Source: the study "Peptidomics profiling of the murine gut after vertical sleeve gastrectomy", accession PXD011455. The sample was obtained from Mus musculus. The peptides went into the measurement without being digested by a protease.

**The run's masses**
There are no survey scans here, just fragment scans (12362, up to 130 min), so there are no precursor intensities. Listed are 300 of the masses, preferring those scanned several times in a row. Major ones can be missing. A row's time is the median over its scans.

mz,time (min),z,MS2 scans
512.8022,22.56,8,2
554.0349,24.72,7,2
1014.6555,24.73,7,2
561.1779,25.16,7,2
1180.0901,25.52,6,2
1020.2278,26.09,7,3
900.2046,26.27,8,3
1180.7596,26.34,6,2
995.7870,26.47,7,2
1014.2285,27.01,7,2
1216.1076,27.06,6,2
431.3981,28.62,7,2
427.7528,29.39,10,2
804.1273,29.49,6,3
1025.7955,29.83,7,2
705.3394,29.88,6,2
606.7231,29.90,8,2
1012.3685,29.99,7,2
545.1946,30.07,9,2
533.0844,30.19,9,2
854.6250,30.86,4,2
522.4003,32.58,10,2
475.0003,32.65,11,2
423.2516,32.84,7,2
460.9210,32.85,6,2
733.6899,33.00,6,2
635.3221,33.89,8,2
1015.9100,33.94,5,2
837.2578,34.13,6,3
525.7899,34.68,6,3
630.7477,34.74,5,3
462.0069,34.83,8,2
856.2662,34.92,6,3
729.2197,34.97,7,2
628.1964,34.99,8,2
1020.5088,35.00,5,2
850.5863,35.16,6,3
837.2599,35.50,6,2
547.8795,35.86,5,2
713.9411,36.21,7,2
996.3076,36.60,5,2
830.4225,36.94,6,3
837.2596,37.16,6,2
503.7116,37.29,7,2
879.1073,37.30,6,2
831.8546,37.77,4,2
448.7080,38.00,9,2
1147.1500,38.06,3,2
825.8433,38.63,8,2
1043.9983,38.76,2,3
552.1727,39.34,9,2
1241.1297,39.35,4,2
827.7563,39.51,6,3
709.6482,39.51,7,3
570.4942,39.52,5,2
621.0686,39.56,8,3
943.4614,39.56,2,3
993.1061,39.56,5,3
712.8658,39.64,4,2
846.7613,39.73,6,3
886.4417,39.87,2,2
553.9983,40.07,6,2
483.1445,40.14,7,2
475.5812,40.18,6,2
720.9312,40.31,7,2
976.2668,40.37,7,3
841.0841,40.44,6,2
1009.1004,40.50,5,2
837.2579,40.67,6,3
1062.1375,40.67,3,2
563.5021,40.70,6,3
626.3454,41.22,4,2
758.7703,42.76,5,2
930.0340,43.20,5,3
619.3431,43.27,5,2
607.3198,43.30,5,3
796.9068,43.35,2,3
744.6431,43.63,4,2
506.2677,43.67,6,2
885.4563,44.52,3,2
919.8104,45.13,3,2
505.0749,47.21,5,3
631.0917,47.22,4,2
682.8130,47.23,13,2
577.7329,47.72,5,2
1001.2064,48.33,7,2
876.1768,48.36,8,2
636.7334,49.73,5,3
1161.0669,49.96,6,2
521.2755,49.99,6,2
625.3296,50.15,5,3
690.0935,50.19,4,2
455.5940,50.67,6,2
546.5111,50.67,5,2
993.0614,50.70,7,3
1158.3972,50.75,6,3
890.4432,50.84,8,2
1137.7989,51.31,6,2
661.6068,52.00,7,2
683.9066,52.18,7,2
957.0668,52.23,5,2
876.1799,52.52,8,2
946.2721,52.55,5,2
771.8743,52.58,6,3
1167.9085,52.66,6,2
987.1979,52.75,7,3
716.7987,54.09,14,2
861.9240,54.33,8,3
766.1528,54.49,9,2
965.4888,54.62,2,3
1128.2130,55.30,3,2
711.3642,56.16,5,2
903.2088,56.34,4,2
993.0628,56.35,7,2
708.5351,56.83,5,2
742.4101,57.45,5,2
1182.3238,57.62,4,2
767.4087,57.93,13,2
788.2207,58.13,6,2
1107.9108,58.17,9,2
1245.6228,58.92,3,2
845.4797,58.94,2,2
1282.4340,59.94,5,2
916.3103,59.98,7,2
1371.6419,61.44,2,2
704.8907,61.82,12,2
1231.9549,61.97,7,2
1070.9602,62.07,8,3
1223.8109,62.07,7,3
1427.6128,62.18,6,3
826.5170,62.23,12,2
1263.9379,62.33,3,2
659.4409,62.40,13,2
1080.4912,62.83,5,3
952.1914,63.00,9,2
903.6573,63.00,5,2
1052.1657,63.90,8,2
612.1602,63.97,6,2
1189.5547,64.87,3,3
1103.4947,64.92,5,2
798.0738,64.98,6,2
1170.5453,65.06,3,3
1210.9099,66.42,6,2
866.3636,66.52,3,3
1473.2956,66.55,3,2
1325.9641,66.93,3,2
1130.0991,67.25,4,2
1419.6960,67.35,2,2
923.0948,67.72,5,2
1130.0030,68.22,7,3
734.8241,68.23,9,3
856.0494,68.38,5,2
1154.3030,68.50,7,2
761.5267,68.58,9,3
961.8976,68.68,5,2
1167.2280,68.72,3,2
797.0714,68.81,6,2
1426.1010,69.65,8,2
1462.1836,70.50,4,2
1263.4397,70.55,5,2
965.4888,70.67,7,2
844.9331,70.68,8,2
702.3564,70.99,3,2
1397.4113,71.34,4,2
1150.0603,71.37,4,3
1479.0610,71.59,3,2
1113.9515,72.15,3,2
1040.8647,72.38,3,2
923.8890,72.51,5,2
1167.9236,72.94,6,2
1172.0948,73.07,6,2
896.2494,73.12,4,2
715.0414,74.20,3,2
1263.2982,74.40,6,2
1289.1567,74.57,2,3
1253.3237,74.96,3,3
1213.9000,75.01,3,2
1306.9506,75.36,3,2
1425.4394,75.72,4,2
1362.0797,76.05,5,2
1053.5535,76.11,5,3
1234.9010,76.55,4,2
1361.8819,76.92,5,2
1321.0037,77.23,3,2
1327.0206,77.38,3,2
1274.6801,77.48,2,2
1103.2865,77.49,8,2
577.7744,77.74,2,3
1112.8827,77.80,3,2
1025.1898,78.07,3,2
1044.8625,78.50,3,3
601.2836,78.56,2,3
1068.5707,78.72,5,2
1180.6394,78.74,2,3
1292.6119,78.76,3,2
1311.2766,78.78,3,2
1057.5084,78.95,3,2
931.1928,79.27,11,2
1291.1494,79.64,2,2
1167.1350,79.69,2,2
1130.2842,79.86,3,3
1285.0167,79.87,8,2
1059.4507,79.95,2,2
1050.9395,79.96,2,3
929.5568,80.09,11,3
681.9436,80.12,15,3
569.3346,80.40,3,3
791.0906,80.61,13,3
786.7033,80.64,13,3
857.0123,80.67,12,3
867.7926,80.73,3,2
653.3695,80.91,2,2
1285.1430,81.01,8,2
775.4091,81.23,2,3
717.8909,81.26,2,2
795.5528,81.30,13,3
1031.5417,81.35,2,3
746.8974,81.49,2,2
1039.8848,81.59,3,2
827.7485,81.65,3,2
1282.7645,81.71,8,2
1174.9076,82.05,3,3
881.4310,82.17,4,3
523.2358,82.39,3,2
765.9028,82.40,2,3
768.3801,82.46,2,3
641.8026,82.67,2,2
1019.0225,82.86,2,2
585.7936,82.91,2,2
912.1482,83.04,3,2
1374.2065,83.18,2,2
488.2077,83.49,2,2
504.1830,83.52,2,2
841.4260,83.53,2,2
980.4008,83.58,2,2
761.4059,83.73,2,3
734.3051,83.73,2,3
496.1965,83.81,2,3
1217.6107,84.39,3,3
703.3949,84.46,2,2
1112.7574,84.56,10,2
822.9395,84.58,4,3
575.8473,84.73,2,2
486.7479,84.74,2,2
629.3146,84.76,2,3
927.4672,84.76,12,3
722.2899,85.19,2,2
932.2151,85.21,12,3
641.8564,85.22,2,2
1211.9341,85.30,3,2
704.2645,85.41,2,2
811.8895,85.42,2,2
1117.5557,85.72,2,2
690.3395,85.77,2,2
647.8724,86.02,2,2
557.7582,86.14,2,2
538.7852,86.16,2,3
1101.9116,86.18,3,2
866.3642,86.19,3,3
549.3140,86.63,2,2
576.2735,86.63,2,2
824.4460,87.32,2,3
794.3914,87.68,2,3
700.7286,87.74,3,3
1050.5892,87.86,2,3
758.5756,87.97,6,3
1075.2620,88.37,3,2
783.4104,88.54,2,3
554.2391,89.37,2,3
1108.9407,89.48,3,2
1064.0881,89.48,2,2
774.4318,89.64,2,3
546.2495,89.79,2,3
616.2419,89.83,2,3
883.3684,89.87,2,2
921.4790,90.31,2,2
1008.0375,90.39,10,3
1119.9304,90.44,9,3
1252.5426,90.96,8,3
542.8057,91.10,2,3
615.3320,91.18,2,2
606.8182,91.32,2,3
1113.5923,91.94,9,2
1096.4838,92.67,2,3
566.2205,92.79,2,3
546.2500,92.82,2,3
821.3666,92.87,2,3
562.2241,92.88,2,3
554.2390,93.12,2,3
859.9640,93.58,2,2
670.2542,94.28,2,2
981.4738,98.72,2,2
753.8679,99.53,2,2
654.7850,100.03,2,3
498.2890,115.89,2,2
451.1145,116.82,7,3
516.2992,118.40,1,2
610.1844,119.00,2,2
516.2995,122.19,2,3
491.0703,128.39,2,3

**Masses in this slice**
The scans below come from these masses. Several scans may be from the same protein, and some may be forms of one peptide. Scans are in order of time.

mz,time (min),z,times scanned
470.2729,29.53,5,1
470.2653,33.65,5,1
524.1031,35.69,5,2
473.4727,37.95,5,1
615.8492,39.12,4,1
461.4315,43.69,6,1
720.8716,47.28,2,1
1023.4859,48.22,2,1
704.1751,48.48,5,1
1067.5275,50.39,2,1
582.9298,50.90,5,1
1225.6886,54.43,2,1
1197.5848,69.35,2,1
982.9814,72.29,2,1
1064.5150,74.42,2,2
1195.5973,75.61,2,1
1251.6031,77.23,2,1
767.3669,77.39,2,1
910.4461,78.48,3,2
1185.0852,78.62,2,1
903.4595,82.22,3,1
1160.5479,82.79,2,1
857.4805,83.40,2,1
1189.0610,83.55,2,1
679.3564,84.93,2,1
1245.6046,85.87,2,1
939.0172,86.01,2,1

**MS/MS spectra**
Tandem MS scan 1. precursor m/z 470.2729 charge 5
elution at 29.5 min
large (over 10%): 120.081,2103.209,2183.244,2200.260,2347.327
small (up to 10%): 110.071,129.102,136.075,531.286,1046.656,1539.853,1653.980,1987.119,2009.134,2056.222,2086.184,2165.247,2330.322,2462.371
Candidate: FPVGRVHRLLRKGHYAERVG [60%]
Protein: Histone H2AX (H2ax, P27661), if the peptide is right
Assigned peaks: [(2200.260, "y19"), (120.081, "imm. F"), (2183.244, "y19-NH3"), (2103.209, "y18"), (2347.327, "p"), (1987.119, "y17-NH3"), (110.071, "imm. H"), (2086.184, "y18-NH3"), (1653.980, "b14"), (136.075, "imm. Y"), (531.286, "y5")]

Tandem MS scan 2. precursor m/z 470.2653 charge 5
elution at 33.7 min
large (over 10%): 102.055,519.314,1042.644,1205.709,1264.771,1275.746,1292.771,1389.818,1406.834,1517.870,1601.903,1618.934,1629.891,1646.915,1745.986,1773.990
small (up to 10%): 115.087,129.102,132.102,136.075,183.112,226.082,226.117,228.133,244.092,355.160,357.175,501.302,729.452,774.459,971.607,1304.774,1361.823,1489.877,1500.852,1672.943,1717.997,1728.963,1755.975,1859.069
Candidate: RPKHPIKHQGLPQEVLNENL [90%]
Protein: Alpha-S1-casein (CSN1S1, P02662, Bos taurus), a common contaminant
Assigned peaks: [(1292.771, "b11"), (1646.915, "b14"), (1517.870, "b13"), (1745.986, "b15"), (1389.818, "b12"), (1629.891, "b14-NH3"), (1264.771, "a11"), (1275.746, "b11-NH3"), (102.055, "imm. E"), (519.314, "b4"), (1489.877, "a13"), (1361.823, "a12"), (1728.963, "b15-NH3"), (132.102, "y1"), (244.092, "int(NE)"), (228.133, "y2-H2O"), (226.117, "int(PQ)"), (1500.852, "b13-NH3"), (1859.069, "b16"), (1717.997, "a15"), (729.452, "b6"), (355.160, "int(PQE)"), (226.082, "int(NE-H2O)"), (501.302, "b4-H2O"), (357.175, "y3-H2O")]

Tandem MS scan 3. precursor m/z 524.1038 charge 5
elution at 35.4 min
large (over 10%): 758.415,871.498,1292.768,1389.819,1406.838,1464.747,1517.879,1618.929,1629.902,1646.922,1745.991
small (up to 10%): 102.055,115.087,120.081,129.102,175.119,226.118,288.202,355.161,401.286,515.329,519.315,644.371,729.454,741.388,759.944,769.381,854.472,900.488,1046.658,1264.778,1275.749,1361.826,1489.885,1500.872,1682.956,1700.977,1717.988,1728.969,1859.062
Against scan 2, this peptide measures about 269.19 Da heavier. Recurring here: that scan's b4, b6, b11, b12, b13, b14, b15 and b16. Moved by the same mass: that scan's y1 to 401.286 (y3 here).
Candidate: RPKHPIKHQGLPQEVLNENLLR [99%]
Protein: Alpha-S1-casein (CSN1S1, P02662, Bos taurus), a common contaminant
Assigned peaks: [(1646.922, "b14"), (1292.768, "b11"), (1517.879, "b13"), (1745.991, "b15"), (758.415, "y6"), (1629.902, "b14-NH3"), (1389.819, "b12"), (1618.929, "a14"), (871.498, "y7"), (515.329, "y4"), (644.371, "y5"), (1489.885, "a13"), (102.055, "imm. E"), (519.315, "b4"), (1264.778, "a11"), (1717.988, "a15"), (1275.749, "b11-NH3"), (175.119, "y1"), (355.161, "int(PQE)"), (226.118, "int(PQ)"), (854.472, "y7-NH3"), (741.388, "y6-NH3"), (1728.969, "b15-NH3"), (288.202, "y2"), (1361.826, "a12"), (401.286, "y3"), (1859.062, "b16"), (729.454, "b6")]

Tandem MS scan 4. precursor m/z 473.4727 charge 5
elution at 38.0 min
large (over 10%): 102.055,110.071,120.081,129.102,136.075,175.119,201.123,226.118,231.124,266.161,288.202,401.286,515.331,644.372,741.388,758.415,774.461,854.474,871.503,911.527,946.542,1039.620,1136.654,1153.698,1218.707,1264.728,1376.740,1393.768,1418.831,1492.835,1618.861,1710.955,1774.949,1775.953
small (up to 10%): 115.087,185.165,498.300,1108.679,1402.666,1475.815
Relative to scan 3, this peptide measures about 253.16 Da lighter. The peaks in common include scan 3's y1, y2, y3, y4, y5, y6 and y7. Moved by the same mass: scan 3's b4 to 266.161 (b2 here), b11 to 1039.620 (b9 here), b13 to 1264.728 (b11 here), b14 to 1393.768 (b12 here), b15 to 1492.835 (b13 here).
Candidate: KHPIKHQGLPQEVLNENLLR [99%]
Protein: Alpha-S1-casein (CSN1S1, P02662, Bos taurus), a common contaminant
Assigned peaks: [(1393.768, "b12"), (1264.728, "b11"), (1039.620, "b9"), (288.202, "y2"), (1492.835, "b13"), (102.055, "imm. E"), (110.071, "imm. H"), (758.415, "y6"), (1376.740, "b12-NH3"), (175.119, "y1"), (401.286, "y3"), (515.331, "y4"), (741.388, "y6-NH3"), (266.161, "b2"), (871.503, "y7"), (644.372, "y5"), (226.118, "int(PQ)"), (854.474, "y7-NH3"), (1475.815, "b13-NH3"), (498.300, "y4-NH3")]

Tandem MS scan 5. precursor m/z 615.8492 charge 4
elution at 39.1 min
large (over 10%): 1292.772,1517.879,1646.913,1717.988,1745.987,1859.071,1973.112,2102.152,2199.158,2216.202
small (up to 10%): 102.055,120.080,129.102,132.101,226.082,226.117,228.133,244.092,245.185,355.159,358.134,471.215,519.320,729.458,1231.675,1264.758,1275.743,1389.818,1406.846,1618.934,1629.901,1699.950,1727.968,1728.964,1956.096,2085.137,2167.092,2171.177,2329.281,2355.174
Relative to scan 2, this peptide measures about 113.08 Da heavier. Recurring here: that scan's b11, b12, b13, b14, b15, b16 and y1.
Candidate: RPKHPIKHQGLPQEVLNENLL [99%]
Protein: Alpha-S1-casein (CSN1S1, P02662, Bos taurus), a common contaminant
Assigned peaks: [(1745.987, "b15"), (1646.913, "b14"), (2102.152, "b18"), (1859.071, "b16"), (1292.772, "b11"), (1973.112, "b17"), (2216.202, "b19"), (1517.879, "b13"), (1717.988, "a15"), (2199.158, "b19-NH3"), (1728.964, "b15-NH3"), (1629.901, "b14-NH3"), (244.092, "int(NE)"), (132.101, "y1"), (2329.281, "b20"), (1618.934, "a14"), (1275.743, "b11-NH3"), (102.055, "imm. E"), (245.185, "y2"), (2085.137, "b18-NH3"), (228.133, "int(LN)"), (226.082, "int(NE-H2O)"), (358.134, "int(NEN)"), (1956.096, "b17-NH3"), (355.159, "int(PQE)"), (226.117, "int(PQ)"), (1389.818, "b12"), (1727.968, "b15-H2O"), (471.215, "int(LNEN)")]

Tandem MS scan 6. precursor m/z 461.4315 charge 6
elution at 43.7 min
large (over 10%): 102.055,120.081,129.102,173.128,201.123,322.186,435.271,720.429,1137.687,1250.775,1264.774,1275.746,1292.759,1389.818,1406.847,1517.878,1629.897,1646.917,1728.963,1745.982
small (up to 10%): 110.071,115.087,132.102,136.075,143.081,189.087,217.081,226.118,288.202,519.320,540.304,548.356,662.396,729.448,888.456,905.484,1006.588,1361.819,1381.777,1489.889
Compared with scan 3, this peptide measures about 147.06 Da heavier. The peaks in common include that scan's b4, b6, b11, b12, b13, b14 and b15. Moved by the same mass: scan 3's y1 to 322.186 (y2 here), y2 to 435.271 (y3 here), y3 to 548.356 (y4 here), y4 to 662.396 (y5 here), y6 to 905.484 (y7 here).
Candidate: RPKHPIKHQGLPQEVLNENLLRF [99%]
Protein: Alpha-S1-casein (CSN1S1, P02662, Bos taurus), a common contaminant
Assigned peaks: [(1292.759, "b11"), (1646.917, "b14"), (1517.878, "b13"), (435.271, "y3"), (1629.897, "b14-NH3"), (1745.982, "b15"), (1264.774, "a11"), (120.081, "imm. F"), (322.186, "y2"), (1389.818, "b12"), (1275.746, "b11-NH3"), (1728.963, "b15-NH3"), (102.055, "imm. E"), (548.356, "y4"), (1361.819, "a12"), (519.320, "b4"), (1489.889, "a13"), (226.118, "int(PQ)"), (905.484, "y7"), (662.396, "y5"), (110.071, "imm. H"), (729.448, "b6"), (888.456, "y7-NH3")]

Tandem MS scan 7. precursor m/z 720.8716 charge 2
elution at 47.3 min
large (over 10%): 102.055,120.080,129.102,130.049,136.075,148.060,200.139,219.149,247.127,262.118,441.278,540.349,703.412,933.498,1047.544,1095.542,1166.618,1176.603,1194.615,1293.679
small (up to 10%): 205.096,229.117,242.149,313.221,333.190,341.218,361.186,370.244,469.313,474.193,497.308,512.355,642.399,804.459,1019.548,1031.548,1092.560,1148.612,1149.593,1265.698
Candidate: AKLGAVYTEGGFVE [99%]
Protein: Bile salt-activated lipase (Cel, Q64285)
Assigned peaks: [(120.080, "imm. F"), (247.127, "y2"), (1194.615, "b12"), (148.060, "y1"), (1166.618, "a12"), (1047.544, "b11"), (136.075, "imm. Y"), (540.349, "b6"), (200.139, "b2"), (130.049, "y1-H2O"), (703.412, "b7"), (1176.603, "b12-H2O"), (102.055, "imm. E"), (441.278, "b5"), (262.118, "int(GGF)"), (933.498, "b9"), (1293.679, "b13"), (313.221, "b3"), (370.244, "b4"), (341.218, "int(LGAV)"), (361.186, "int(GGFV)"), (804.459, "b8"), (1019.548, "a11"), (512.355, "a6"), (242.149, "int(LGA)"), (205.096, "int(GF)"), (229.117, "y2-H2O")]

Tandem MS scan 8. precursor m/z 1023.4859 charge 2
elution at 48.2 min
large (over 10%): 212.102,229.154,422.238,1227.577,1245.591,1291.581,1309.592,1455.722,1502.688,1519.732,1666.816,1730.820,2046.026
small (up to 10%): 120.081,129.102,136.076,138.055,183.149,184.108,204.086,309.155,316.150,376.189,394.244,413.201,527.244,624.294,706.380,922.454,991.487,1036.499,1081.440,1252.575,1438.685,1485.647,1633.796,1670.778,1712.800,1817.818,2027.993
Candidate: SDIPNPIGSENSEKTTM(+15.99)PL [99%]
Protein: Alpha-S1-casein (CSN1S1, P02662, Bos taurus), a common contaminant
Assigned peaks: [(1730.820, "y16"), (1519.732, "y14"), (229.154, "y2"), (212.102, "int(PN)"), (1309.592, "y12"), (1666.816, "y16-CH4SO"), (1455.722, "y14-CH4SO"), (1291.581, "y12-H2O"), (1502.688, "y14-NH3"), (1245.591, "y12-CH4SO"), (422.238, "int(IPNP)"), (1252.575, "y11"), (922.454, "y8"), (1712.800, "y16-H2O"), (1817.818, "b17"), (376.189, "y3"), (309.155, "int(PNP)"), (1036.499, "y9"), (184.108, "int(PN-CO)"), (706.380, "y6"), (527.244, "b5"), (316.150, "b3"), (624.294, "b6"), (413.201, "b4"), (1670.778, "b16"), (991.487, "p-CH4SO^2+")]

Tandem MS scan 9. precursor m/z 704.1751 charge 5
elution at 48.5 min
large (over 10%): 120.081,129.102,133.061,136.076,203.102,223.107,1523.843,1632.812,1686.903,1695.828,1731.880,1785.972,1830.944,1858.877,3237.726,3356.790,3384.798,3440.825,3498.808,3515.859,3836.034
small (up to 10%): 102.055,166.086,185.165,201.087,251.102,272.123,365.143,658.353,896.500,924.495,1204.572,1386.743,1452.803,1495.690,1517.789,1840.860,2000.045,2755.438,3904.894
Candidate: no peptide assigned

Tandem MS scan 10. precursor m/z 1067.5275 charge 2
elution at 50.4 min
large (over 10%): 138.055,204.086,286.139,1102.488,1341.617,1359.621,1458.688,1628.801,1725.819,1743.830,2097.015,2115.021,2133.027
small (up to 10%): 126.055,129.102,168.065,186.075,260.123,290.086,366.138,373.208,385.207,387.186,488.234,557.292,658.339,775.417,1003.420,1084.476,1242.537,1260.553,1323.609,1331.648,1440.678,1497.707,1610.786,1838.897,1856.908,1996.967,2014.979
Candidate: EEEDKKEDVGTVVGIDLGTT [90%]
Protein: Endoplasmic reticulum chaperone BiP (Hspa5, P20029)
Assigned peaks: [(1743.830, "b16"), (1458.688, "b13"), (1359.621, "b12"), (1628.801, "b15"), (1725.819, "b16-H2O"), (1341.617, "b12-H2O"), (1102.488, "b9"), (286.139, "int(GID)"), (1440.678, "b13-H2O"), (1856.908, "b17"), (658.339, "y7-H2O"), (488.234, "y5-H2O"), (775.417, "y8"), (2014.979, "b19"), (1996.967, "b19-H2O"), (385.207, "int(VGID)"), (1610.786, "b15-H2O"), (1084.476, "b9-H2O"), (1242.537, "b11-H2O"), (373.208, "y4-H2O"), (387.186, "int(DLGT)"), (1260.553, "b11"), (260.123, "y3-H2O"), (1003.420, "b8"), (1497.707, "b14-H2O"), (1838.897, "b17-H2O")]

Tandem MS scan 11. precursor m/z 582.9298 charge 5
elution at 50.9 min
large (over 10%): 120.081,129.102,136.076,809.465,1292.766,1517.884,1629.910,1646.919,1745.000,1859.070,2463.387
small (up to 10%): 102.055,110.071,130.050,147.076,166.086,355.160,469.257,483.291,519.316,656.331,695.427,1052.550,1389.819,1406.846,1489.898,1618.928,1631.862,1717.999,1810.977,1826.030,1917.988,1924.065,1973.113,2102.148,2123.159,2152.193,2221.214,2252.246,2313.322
Against scan 6, the neutral mass is about 147.07 Da heavier. Recurring here: that scan's b4, b11, b12, b13 and b14. Moved by the same mass: scan 6's y2 to 469.257 (y3 here), y4 to 695.427 (y5 here), y5 to 809.465 (y6 here), y7 to 1052.550 (y8 here).
Candidate: RPKHPIKHQGLPQEVLNENLLRFF [90%]
Protein: Alpha-S1-casein (CSN1S1, P02662, Bos taurus), a common contaminant
Assigned peaks: [(1646.919, "b14"), (1292.766, "b11"), (1517.884, "b13"), (120.081, "imm. F"), (1859.070, "b16"), (809.465, "y6"), (1618.928, "a14"), (102.055, "imm. E"), (695.427, "y5"), (1389.819, "b12"), (469.257, "y3"), (1973.113, "b17"), (2102.148, "b18"), (1052.550, "y8"), (519.316, "b4"), (110.071, "imm. H"), (166.086, "y1"), (355.160, "int(PQE)")]

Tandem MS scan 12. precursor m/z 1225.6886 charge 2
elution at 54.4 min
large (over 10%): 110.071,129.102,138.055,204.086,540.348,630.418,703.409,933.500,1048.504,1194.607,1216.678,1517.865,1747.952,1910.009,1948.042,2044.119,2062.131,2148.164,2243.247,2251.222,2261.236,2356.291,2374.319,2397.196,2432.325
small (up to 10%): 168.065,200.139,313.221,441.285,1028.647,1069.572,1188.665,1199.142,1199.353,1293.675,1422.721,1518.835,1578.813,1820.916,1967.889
Relative to scan 7, the neutral mass is about 1009.63 Da heavier. The peaks in common include scan 7's b2, b3, b5, b6, b7, b9, b12 and b13.
Candidate: AKLGAVYTEGGFVEGVNKKLSLLG [99%]
Protein: Bile salt-activated lipase (Cel, Q64285)
Assigned peaks: [(2062.131, "b20"), (540.348, "b6"), (1747.952, "y17"), (2251.222, "y22"), (703.409, "b7"), (2044.119, "b20-H2O"), (933.500, "b9"), (1216.678, "p-H2O^2+"), (1517.865, "y15"), (1194.607, "b12"), (630.418, "y6"), (1422.721, "b14"), (1293.675, "b13"), (441.285, "b5"), (200.139, "b2"), (313.221, "b3"), (1028.647, "y10"), (1578.813, "b16"), (1069.572, "y21^2+")]

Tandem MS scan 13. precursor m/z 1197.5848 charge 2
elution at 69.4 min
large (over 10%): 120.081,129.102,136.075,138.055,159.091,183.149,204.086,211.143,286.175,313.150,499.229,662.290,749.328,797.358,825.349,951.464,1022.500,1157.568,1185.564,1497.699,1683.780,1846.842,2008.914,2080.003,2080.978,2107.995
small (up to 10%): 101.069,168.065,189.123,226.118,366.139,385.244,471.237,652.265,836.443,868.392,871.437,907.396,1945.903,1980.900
Candidate: RQFYQLDAYPSGAWYYVPLG [99%]
Protein: Alpha-S1-casein (CSN1S1, P02662, Bos taurus), a common contaminant
Assigned peaks: [(286.175, "y3"), (1185.564, "b9"), (1846.842, "b15"), (1683.780, "b14"), (211.143, "int(PL)"), (951.464, "b7"), (183.149, "int(PL-CO)"), (159.091, "imm. W"), (136.075, "imm. Y"), (1022.500, "b8"), (1497.699, "b13"), (1157.568, "a9"), (662.290, "int(PSGAWY)"), (120.081, "imm. F"), (499.229, "int(PSGAW)"), (313.150, "int(PSGA)"), (836.443, "b6"), (385.244, "y4"), (189.123, "y2"), (101.069, "imm. Q"), (1945.903, "y17-NH3")]

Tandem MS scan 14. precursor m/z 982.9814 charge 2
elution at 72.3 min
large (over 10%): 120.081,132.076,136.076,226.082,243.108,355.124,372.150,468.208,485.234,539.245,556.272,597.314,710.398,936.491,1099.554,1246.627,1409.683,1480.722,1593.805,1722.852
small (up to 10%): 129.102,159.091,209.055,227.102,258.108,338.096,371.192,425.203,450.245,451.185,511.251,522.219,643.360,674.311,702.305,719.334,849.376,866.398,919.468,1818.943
Candidate: NQELAYFYPELFRQF [99%]
Protein: Alpha-S1-casein (CSN1S1, P02662, Bos taurus), a common contaminant
Assigned peaks: [(936.491, "y7"), (1409.683, "y10"), (1246.627, "y9"), (1480.722, "y11"), (1099.554, "y8"), (372.150, "b3"), (243.108, "b2"), (1593.805, "y12"), (485.234, "b4"), (226.082, "b2-NH3"), (1722.852, "y13"), (556.272, "b5"), (120.081, "imm. F"), (355.124, "b3-NH3"), (710.398, "y5"), (136.076, "imm. Y"), (597.314, "y4"), (468.208, "b4-NH3"), (539.245, "b5-NH3"), (450.245, "y3"), (719.334, "b6"), (702.305, "b6-NH3"), (849.376, "b7-NH3"), (258.108, "int(QE)"), (919.468, "y7-NH3"), (866.398, "b7"), (227.102, "int(PE)"), (371.192, "int(QEL)")]

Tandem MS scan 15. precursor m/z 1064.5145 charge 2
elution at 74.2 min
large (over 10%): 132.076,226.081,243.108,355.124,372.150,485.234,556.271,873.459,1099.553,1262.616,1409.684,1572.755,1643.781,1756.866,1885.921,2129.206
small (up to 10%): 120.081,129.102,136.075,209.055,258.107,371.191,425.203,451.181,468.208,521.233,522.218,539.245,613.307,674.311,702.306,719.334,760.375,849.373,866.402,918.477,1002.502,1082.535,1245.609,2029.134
Against scan 14, this peptide measures about 163.07 Da heavier. Recurring here: scan 14's b2, b3, b4, b5, b6 and b7. Shifted by that mass: scan 14's y3 to 613.307 (y4 here), y4 to 760.375 (y5 here), y5 to 873.459 (y6 here), y7 to 1099.553 (y8 here), y8 to 1262.616 (y9 here).
Candidate: NQELAYFYPELFRQFY [99%]
Protein: Alpha-S1-casein (CSN1S1, P02662, Bos taurus), a common contaminant
Assigned peaks: [(1099.553, "y8"), (1409.684, "y10"), (1262.616, "y9"), (1643.781, "y12"), (372.150, "b3"), (243.108, "b2"), (1572.755, "y11"), (1756.866, "y13"), (485.234, "b4"), (226.081, "b2-NH3"), (556.271, "b5"), (1885.921, "y14"), (873.459, "y6"), (355.124, "b3-NH3"), (539.245, "b5-NH3"), (136.075, "imm. Y"), (120.081, "imm. F"), (760.375, "y5"), (613.307, "y4"), (468.208, "b4-NH3"), (719.334, "b6"), (702.306, "b6-NH3"), (1082.535, "y8-NH3"), (866.402, "b7"), (849.373, "b7-NH3"), (258.107, "int(QE)"), (1002.502, "y7"), (371.191, "int(QEL)")]

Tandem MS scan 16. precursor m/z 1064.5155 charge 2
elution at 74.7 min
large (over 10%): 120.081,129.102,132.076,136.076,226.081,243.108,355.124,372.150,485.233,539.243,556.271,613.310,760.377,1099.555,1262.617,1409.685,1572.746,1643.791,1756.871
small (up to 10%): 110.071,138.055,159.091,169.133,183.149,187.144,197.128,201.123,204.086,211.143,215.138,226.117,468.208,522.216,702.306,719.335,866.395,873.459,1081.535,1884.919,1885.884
The same precursor as scan 15. Shared peaks include scan 15's y5, y6, y8, y9, y10, y11, y12 and y13.
Candidate: NQELAYFYPELFRQFY [99%]
Protein: Alpha-S1-casein (CSN1S1, P02662, Bos taurus), a common contaminant
Assigned peaks: [(1099.555, "y8"), (1572.746, "y11"), (1409.685, "y10"), (1262.617, "y9"), (1643.791, "y12"), (372.150, "b3"), (243.108, "b2"), (120.081, "imm. F"), (136.076, "imm. Y"), (1756.871, "y13"), (226.081, "b2-NH3"), (485.233, "b4"), (556.271, "b5"), (355.124, "b3-NH3"), (613.310, "y4"), (539.243, "b5-NH3"), (760.377, "y5"), (873.459, "y6"), (468.208, "b4-NH3"), (719.335, "b6"), (702.306, "b6-NH3"), (1081.535, "y8-H2O"), (866.395, "b7")]

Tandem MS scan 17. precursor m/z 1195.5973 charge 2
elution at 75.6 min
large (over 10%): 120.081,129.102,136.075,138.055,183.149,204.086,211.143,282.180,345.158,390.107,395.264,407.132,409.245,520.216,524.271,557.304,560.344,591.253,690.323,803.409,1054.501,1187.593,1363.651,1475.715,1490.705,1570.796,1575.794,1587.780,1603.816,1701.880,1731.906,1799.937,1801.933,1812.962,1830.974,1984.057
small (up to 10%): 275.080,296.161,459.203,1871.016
Candidate: (-17.03)-QAILDETKGDYEKILVALC(+57.02)GGN [90%]
Protein: Annexin A1 (Anxa1, P10107)
Assigned peaks: [(407.132, "y4"), (591.253, "y6"), (520.216, "y5"), (1799.937, "b16"), (1587.780, "b14"), (1054.501, "b10"), (1984.057, "b18"), (136.075, "imm. Y"), (1490.705, "y14-H2O"), (803.409, "y8"), (409.245, "b4"), (524.271, "b5"), (690.323, "y7"), (345.158, "int(ALC(+57.02))"), (390.107, "y4-NH3"), (296.161, "b3"), (275.080, "int(C(+57.02)GG)")]

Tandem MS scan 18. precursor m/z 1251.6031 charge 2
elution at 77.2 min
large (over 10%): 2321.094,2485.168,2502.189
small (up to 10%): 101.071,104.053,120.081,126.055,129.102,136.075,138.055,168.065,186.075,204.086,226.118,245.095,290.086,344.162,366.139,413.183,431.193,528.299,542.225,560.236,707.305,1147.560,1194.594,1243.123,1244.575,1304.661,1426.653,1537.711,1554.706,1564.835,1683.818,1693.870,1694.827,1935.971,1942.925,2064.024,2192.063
Candidate: (+42.01)-AMVSEFLKQARFLENQEQEY [99%]
Protein: Annexin A1 (Anxa1, P10107)
Assigned peaks: [(2502.189, "p"), (2321.094, "b19"), (344.162, "b3"), (542.225, "b5-H2O"), (245.095, "b2"), (2192.063, "b18"), (120.081, "imm. F"), (707.305, "b6"), (136.075, "imm. Y"), (2064.024, "b17"), (104.053, "imm. M"), (1426.653, "y11"), (1554.706, "y12"), (560.236, "b5"), (413.183, "b4-H2O"), (1147.560, "b10"), (431.193, "b4"), (101.071, "imm. Q")]

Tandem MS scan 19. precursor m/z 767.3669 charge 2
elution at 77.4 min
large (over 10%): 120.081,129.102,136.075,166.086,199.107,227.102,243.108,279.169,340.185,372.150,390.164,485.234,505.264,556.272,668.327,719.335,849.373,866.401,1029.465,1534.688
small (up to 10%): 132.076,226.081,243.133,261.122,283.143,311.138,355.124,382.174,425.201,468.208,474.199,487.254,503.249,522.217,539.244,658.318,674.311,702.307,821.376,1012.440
Against scan 14, this peptide measures about 431.23 Da lighter. Recurring here: scan 14's b2, b3, b4, b5, b6 and b7. Shifted by that mass: scan 14's y4 to 166.086 (y1 here), y5 to 279.169 (y2 here), y7 to 505.264 (y4 here), y8 to 668.327 (y5 here).
Candidate: NQELAYFYPELF [99%]
Protein: Alpha-S1-casein (CSN1S1, P02662, Bos taurus), a common contaminant
Assigned peaks: [(227.102, "int(PE)"), (505.264, "y4"), (340.185, "int(PEL)"), (136.075, "imm. Y"), (120.081, "imm. F"), (279.169, "y2"), (372.150, "b3"), (199.107, "int(PE-CO)"), (243.108, "b2"), (166.086, "y1"), (866.401, "b7"), (1029.465, "b8"), (668.327, "y5"), (556.272, "b5"), (849.373, "b7-NH3"), (390.164, "int(YPE)"), (719.335, "b6"), (485.234, "b4"), (1012.440, "b8-NH3"), (539.244, "b5-NH3"), (226.081, "b2-NH3"), (468.208, "b4-NH3"), (702.307, "b6-NH3"), (261.122, "int(YP)"), (311.138, "int(YF)"), (243.133, "int(EL)"), (487.254, "y4-H2O"), (355.124, "b3-NH3"), (503.249, "int(YPEL)"), (474.199, "int(YFY)"), (382.174, "int(AYF)"), (283.143, "int(YF-CO)")]

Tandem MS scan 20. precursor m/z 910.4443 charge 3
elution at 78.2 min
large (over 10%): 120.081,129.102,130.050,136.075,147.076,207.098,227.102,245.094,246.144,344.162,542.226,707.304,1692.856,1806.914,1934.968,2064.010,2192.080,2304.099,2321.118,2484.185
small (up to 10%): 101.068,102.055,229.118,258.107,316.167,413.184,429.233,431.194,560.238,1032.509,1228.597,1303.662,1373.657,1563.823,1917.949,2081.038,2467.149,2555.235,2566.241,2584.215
Relative to scan 18, this peptide measures about 227.12 Da heavier. The peaks in common include scan 18's b2, b3, b4, b5, b6, b17, b18 and b19.
Candidate: (+42.01)-AMVSEFLKQARFLENQEQEYVQ [99%]
Protein: Annexin A1 (Anxa1, P10107)
Assigned peaks: [(2321.118, "b19"), (147.076, "y1"), (136.075, "imm. Y"), (2064.010, "b17"), (130.050, "y1-NH3"), (2192.080, "b18"), (246.144, "y2"), (1934.968, "b16"), (344.162, "b3"), (245.094, "b2"), (120.081, "imm. F"), (2484.185, "b20"), (1692.856, "b14"), (542.226, "b5-H2O"), (1806.914, "b15"), (2304.099, "b19-NH3"), (707.304, "b6"), (316.167, "a3"), (258.107, "int(QE)"), (102.055, "imm. E"), (560.238, "b5"), (413.184, "b4-H2O"), (1563.823, "b13"), (2467.149, "b20-NH3"), (1917.949, "b16-NH3"), (431.194, "b4"), (229.118, "y2-NH3"), (1032.509, "b17^2+")]

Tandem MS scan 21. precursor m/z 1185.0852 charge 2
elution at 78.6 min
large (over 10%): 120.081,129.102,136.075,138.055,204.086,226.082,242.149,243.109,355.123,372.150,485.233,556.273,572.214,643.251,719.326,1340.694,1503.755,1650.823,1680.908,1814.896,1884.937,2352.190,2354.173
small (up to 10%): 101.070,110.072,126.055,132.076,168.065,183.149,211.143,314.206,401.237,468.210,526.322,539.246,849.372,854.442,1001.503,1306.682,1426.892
Against scan 16, the neutral mass is about 241.14 Da heavier. Shared peaks include that scan's b2, b3, b4, b5 and b6. Moved by the same mass: that scan's y4 to 854.442 (y6 here), y5 to 1001.503 (y7 here), y8 to 1340.694 (y10 here), y9 to 1503.755 (y11 here), y10 to 1650.823 (y12 here).
Candidate: NQELAYFYPELFRQFYQL [99%]
Protein: Alpha-S1-casein (CSN1S1, P02662, Bos taurus), a common contaminant
Assigned peaks: [(1340.694, "y10"), (1503.755, "y11"), (372.150, "b3"), (243.109, "b2"), (1650.823, "y12"), (1884.937, "y14"), (136.075, "imm. Y"), (120.081, "imm. F"), (485.233, "b4"), (556.273, "b5"), (226.082, "b2-NH3"), (242.149, "y2-H2O"), (355.123, "b3-NH3"), (719.326, "b6"), (849.372, "b7-NH3"), (539.246, "b5-NH3"), (1001.503, "y7"), (101.070, "imm. Q"), (468.210, "b4-NH3"), (854.442, "y6")]

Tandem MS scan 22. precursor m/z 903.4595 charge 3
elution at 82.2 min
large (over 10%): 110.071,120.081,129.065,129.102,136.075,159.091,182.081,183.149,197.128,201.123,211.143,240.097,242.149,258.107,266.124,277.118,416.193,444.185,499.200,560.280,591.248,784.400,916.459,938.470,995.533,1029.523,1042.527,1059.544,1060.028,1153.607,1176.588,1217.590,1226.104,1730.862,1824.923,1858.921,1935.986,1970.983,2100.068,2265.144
Candidate: (+42.01)-SQWFELQQLDSKFLEQVHQLY [90%]
Protein: Signal transducer and activator of transcription 1 (Stat1, P42225)
Assigned peaks: [(240.097, "b2-H2O"), (2265.144, "y18"), (120.081, "imm. F"), (159.091, "imm. W"), (444.185, "b3"), (136.075, "imm. Y"), (258.107, "b2"), (1059.544, "y17^2+"), (110.071, "imm. H"), (560.280, "y4"), (1858.921, "y15-NH3"), (916.459, "y7"), (2100.068, "y17-H2O"), (1029.523, "y8"), (591.248, "b4"), (1226.104, "y19^2+"), (1730.862, "y14-NH3"), (182.081, "y1"), (416.193, "a3"), (1217.590, "y19-NH3^2+"), (242.149, "int(LQ)"), (938.470, "y15^2+"), (1176.588, "y9"), (266.124, "int(HQ)"), (277.118, "int(FE)")]

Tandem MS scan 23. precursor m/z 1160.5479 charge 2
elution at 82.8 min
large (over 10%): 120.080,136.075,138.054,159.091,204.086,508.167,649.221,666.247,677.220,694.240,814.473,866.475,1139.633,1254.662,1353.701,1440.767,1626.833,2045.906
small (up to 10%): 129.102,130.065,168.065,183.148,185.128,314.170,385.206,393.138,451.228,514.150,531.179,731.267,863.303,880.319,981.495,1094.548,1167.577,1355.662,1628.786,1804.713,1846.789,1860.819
Candidate: WDDNYWSVDPLDRALAELAA [90%]
Protein: Gelsolin (Gsn, P13020)
Assigned peaks: [(1139.633, "y11"), (1440.767, "y14"), (1254.662, "y12"), (1626.833, "y15"), (159.091, "imm. W"), (694.240, "b5"), (136.075, "imm. Y"), (677.220, "b5-NH3"), (814.473, "y8"), (508.167, "int(DDNY)"), (666.247, "a5"), (514.150, "b4-NH3"), (314.170, "int(LAE)"), (393.138, "int(DNY)"), (185.128, "int(AL)"), (880.319, "b6"), (531.179, "b4"), (385.206, "y4-H2O")]

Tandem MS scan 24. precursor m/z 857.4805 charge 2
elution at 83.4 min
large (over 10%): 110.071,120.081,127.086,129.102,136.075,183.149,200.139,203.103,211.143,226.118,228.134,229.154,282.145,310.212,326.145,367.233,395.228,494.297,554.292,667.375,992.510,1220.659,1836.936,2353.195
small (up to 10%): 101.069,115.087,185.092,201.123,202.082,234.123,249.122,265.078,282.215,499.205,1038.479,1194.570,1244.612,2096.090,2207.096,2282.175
Candidate: (+42.01)-AAPLVPLSQQIPGGNPL [90%]
Protein: Epidermal growth factor receptor substrate 15-like 1 (Eps15l1, Q60902)
Assigned peaks: [(554.292, "y6"), (395.228, "b4"), (667.375, "y7"), (229.154, "y2"), (282.145, "b3"), (326.145, "int(PGGN)"), (211.143, "y2-H2O"), (310.212, "int(PLV)"), (494.297, "b5"), (992.510, "y10-H2O"), (367.233, "a4"), (1220.659, "y12"), (201.123, "int(LS)"), (185.092, "b2"), (101.069, "imm. Q")]

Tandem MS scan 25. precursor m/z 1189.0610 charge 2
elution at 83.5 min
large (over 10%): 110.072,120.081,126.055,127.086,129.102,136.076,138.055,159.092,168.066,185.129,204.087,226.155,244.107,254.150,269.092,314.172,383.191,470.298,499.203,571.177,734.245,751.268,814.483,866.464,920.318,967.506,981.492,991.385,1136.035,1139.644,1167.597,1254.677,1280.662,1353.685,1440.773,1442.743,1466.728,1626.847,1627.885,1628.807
Compared with scan 23, the neutral mass is about 57.03 Da heavier. Recurring here: scan 23's y8, y11, y12, y14 and y15. Shifted by that mass: scan 23's b5 to 751.268 (b6 here).
Candidate: GWDDNYWSVDPLDRALAELAA [90%]
Protein: Gelsolin (Gsn, P13020)
Assigned peaks: [(1139.644, "y11"), (1440.773, "y14"), (1254.677, "y12"), (1626.847, "y15"), (734.245, "b6-NH3"), (159.092, "imm. W"), (751.268, "b6"), (814.483, "y8"), (571.177, "b5-NH3"), (136.076, "imm. Y"), (314.172, "int(LAE)"), (920.318, "b7-NH3"), (185.129, "int(AL)"), (244.107, "b2"), (1136.035, "b20-NH3^2+")]

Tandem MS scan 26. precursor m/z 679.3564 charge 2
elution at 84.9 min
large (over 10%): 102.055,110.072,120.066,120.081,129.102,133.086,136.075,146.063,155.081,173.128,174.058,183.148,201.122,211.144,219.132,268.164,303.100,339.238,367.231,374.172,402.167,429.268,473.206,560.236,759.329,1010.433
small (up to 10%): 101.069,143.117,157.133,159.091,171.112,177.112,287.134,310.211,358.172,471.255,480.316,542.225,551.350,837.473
Candidate: (+42.01)-MEVASQALGPLVT [99%]
Protein: Uridine 5'-monophosphate synthase (Umps, P13439)
Assigned peaks: [(303.100, "b2"), (402.167, "b3"), (759.329, "b7"), (473.206, "b4"), (174.058, "b1"), (102.055, "y1-H2O"), (268.164, "int(LGP)"), (219.132, "y2"), (183.148, "int(PL-CO)"), (211.144, "int(PL)"), (367.231, "int(GPLV)"), (146.063, "a1"), (560.236, "b5"), (201.122, "y2-H2O"), (120.066, "y1"), (429.268, "y4"), (374.172, "a3"), (155.081, "int(GP)"), (310.211, "int(PLV)"), (287.134, "int(ASQ)"), (101.069, "imm. Q"), (143.117, "int(VA-CO)"), (171.112, "int(VA)"), (542.225, "b5-H2O"), (358.172, "int(ASQA)")]

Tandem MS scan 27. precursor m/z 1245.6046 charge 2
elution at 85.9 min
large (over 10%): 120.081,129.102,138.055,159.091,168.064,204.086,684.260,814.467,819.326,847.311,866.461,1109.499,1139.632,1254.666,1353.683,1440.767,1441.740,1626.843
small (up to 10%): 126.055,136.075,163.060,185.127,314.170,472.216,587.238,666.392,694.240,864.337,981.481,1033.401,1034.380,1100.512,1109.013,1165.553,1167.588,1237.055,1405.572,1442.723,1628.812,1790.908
Compared with scan 25, this peptide measures about 113.09 Da heavier. The peaks in common include scan 25's y8, y11, y12, y14 and y15. Shifted by that mass: that scan's b6 to 864.337 (b7 here).
Candidate: LGWDDNYWSVDPLDRALAELAA [90%]
Protein: Gelsolin (Gsn, P13020)
Assigned peaks: [(1139.632, "y11"), (1440.767, "y14"), (159.091, "imm. W"), (1254.666, "y12"), (1626.843, "y15"), (814.467, "y8"), (847.311, "b7-NH3"), (684.260, "b6-NH3"), (1033.401, "b8-NH3"), (314.170, "int(LAE)"), (185.127, "int(AL)"), (666.392, "int(PLDRAL)"), (472.216, "b4"), (1165.553, "b20^2+"), (136.075, "imm. Y"), (864.337, "b7"), (1100.512, "b19-NH3^2+"), (587.238, "b5"), (1109.013, "b19^2+")]

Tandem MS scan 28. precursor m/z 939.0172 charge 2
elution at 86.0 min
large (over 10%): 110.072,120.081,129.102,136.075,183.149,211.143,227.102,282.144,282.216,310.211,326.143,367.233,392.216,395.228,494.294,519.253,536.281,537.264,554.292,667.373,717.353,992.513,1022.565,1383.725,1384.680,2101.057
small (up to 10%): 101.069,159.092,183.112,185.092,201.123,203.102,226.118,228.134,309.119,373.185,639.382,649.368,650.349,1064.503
Compared with scan 24, this peptide measures about 163.07 Da heavier. The peaks in common include that scan's b2, b3, b4 and b5. Moved by the same mass: scan 24's y6 to 717.353 (y7 here), y12 to 1383.725 (y13 here).
Candidate: (+42.01)-AAPLVPLSQQIPGGNPLY [90%]
Protein: Epidermal growth factor receptor substrate 15-like 1 (Eps15l1, Q60902)
Assigned peaks: [(717.353, "y7"), (395.228, "b4"), (282.144, "b3"), (667.373, "int(PLSQQI)"), (136.075, "imm. Y"), (494.294, "b5"), (554.292, "int(PLSQQ)"), (310.211, "int(PLV)"), (326.143, "int(PGGN)"), (392.216, "y3"), (536.281, "int(PGGNPL)"), (1383.725, "y13"), (367.233, "a4"), (101.069, "imm. Q"), (185.092, "b2")]

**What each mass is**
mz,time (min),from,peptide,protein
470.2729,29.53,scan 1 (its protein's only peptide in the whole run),FPVGRVHRLLRKGHYAERVG (uncertain),"H2ax, if the peptide is right (rests on one peptide)"
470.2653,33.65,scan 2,RPKHPIKHQGLPQEVLNENL,"CSN1S1 of Bos taurus, a contaminant"
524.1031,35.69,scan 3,RPKHPIKHQGLPQEVLNENLLR,"CSN1S1 of Bos taurus, a contaminant"
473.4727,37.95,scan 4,KHPIKHQGLPQEVLNENLLR,"CSN1S1 of Bos taurus, a contaminant"
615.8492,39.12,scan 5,RPKHPIKHQGLPQEVLNENLL,"CSN1S1 of Bos taurus, a contaminant"
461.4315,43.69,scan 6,RPKHPIKHQGLPQEVLNENLLRF,"CSN1S1 of Bos taurus, a contaminant"
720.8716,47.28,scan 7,AKLGAVYTEGGFVE,Cel
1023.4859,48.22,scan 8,SDIPNPIGSENSEKTTM(+15.99)PL,"CSN1S1 of Bos taurus, a contaminant"
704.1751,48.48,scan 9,unknown,-
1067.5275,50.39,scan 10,EEEDKKEDVGTVVGIDLGTT,Hspa5
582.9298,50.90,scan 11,RPKHPIKHQGLPQEVLNENLLRFF,"CSN1S1 of Bos taurus, a contaminant"
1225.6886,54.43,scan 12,AKLGAVYTEGGFVEGVNKKLSLLG,Cel
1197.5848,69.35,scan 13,RQFYQLDAYPSGAWYYVPLG,"CSN1S1 of Bos taurus, a contaminant"
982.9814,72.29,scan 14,NQELAYFYPELFRQF,"CSN1S1 of Bos taurus, a contaminant"
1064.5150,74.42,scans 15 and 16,NQELAYFYPELFRQFY,"CSN1S1 of Bos taurus, a contaminant"
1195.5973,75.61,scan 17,(-17.03)-QAILDETKGDYEKILVALC(+57.02)GGN,Anxa1
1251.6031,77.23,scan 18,(+42.01)-AMVSEFLKQARFLENQEQEY,Anxa1
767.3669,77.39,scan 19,NQELAYFYPELF,"CSN1S1 of Bos taurus, a contaminant"
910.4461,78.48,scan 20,(+42.01)-AMVSEFLKQARFLENQEQEYVQ,Anxa1
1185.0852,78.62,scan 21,NQELAYFYPELFRQFYQL,"CSN1S1 of Bos taurus, a contaminant"
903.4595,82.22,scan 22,(+42.01)-SQWFELQQLDSKFLEQVHQLY,Stat1
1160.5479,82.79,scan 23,WDDNYWSVDPLDRALAELAA,Gsn
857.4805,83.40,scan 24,(+42.01)-AAPLVPLSQQIPGGNPL,Eps15l1
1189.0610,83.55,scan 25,GWDDNYWSVDPLDRALAELAA,Gsn
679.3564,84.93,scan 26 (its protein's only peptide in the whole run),(+42.01)-MEVASQALGPLVT,Umps (rests on one peptide)
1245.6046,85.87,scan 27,LGWDDNYWSVDPLDRALAELAA,Gsn
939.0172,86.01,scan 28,(+42.01)-AAPLVPLSQQIPGGNPLY,Eps15l1

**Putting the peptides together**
- Scans 2, 3, 4, 5, 6, 8, 11, 13, 14, 15, 16, 19 and 21: 12 peptides of Alpha-S1-casein (CSN1S1, P02662, Bos taurus), a common contaminant. These scans cover residues 16-39, 154-185 and 195-213 of its 214 residues.
- Scans 7 and 12: 2 peptides of Bile salt-activated lipase (Cel, Q64285). These scans cover residues 21-44 of its 599 residues.
- Scans 17, 18 and 20: 3 peptides of Annexin A1 (Anxa1, P10107). These scans cover residues 2-23 and 325-346 of its 346 residues.
- Scans 23, 25 and 27: 3 peptides of Gelsolin (Gsn, P13020). These scans cover residues 759-780 of its 780 residues.
- Scans 24 and 28: 2 peptides of Epidermal growth factor receptor substrate 15-like 1 (Eps15l1, Q60902). These scans cover residues 2-19 of its 907 residues.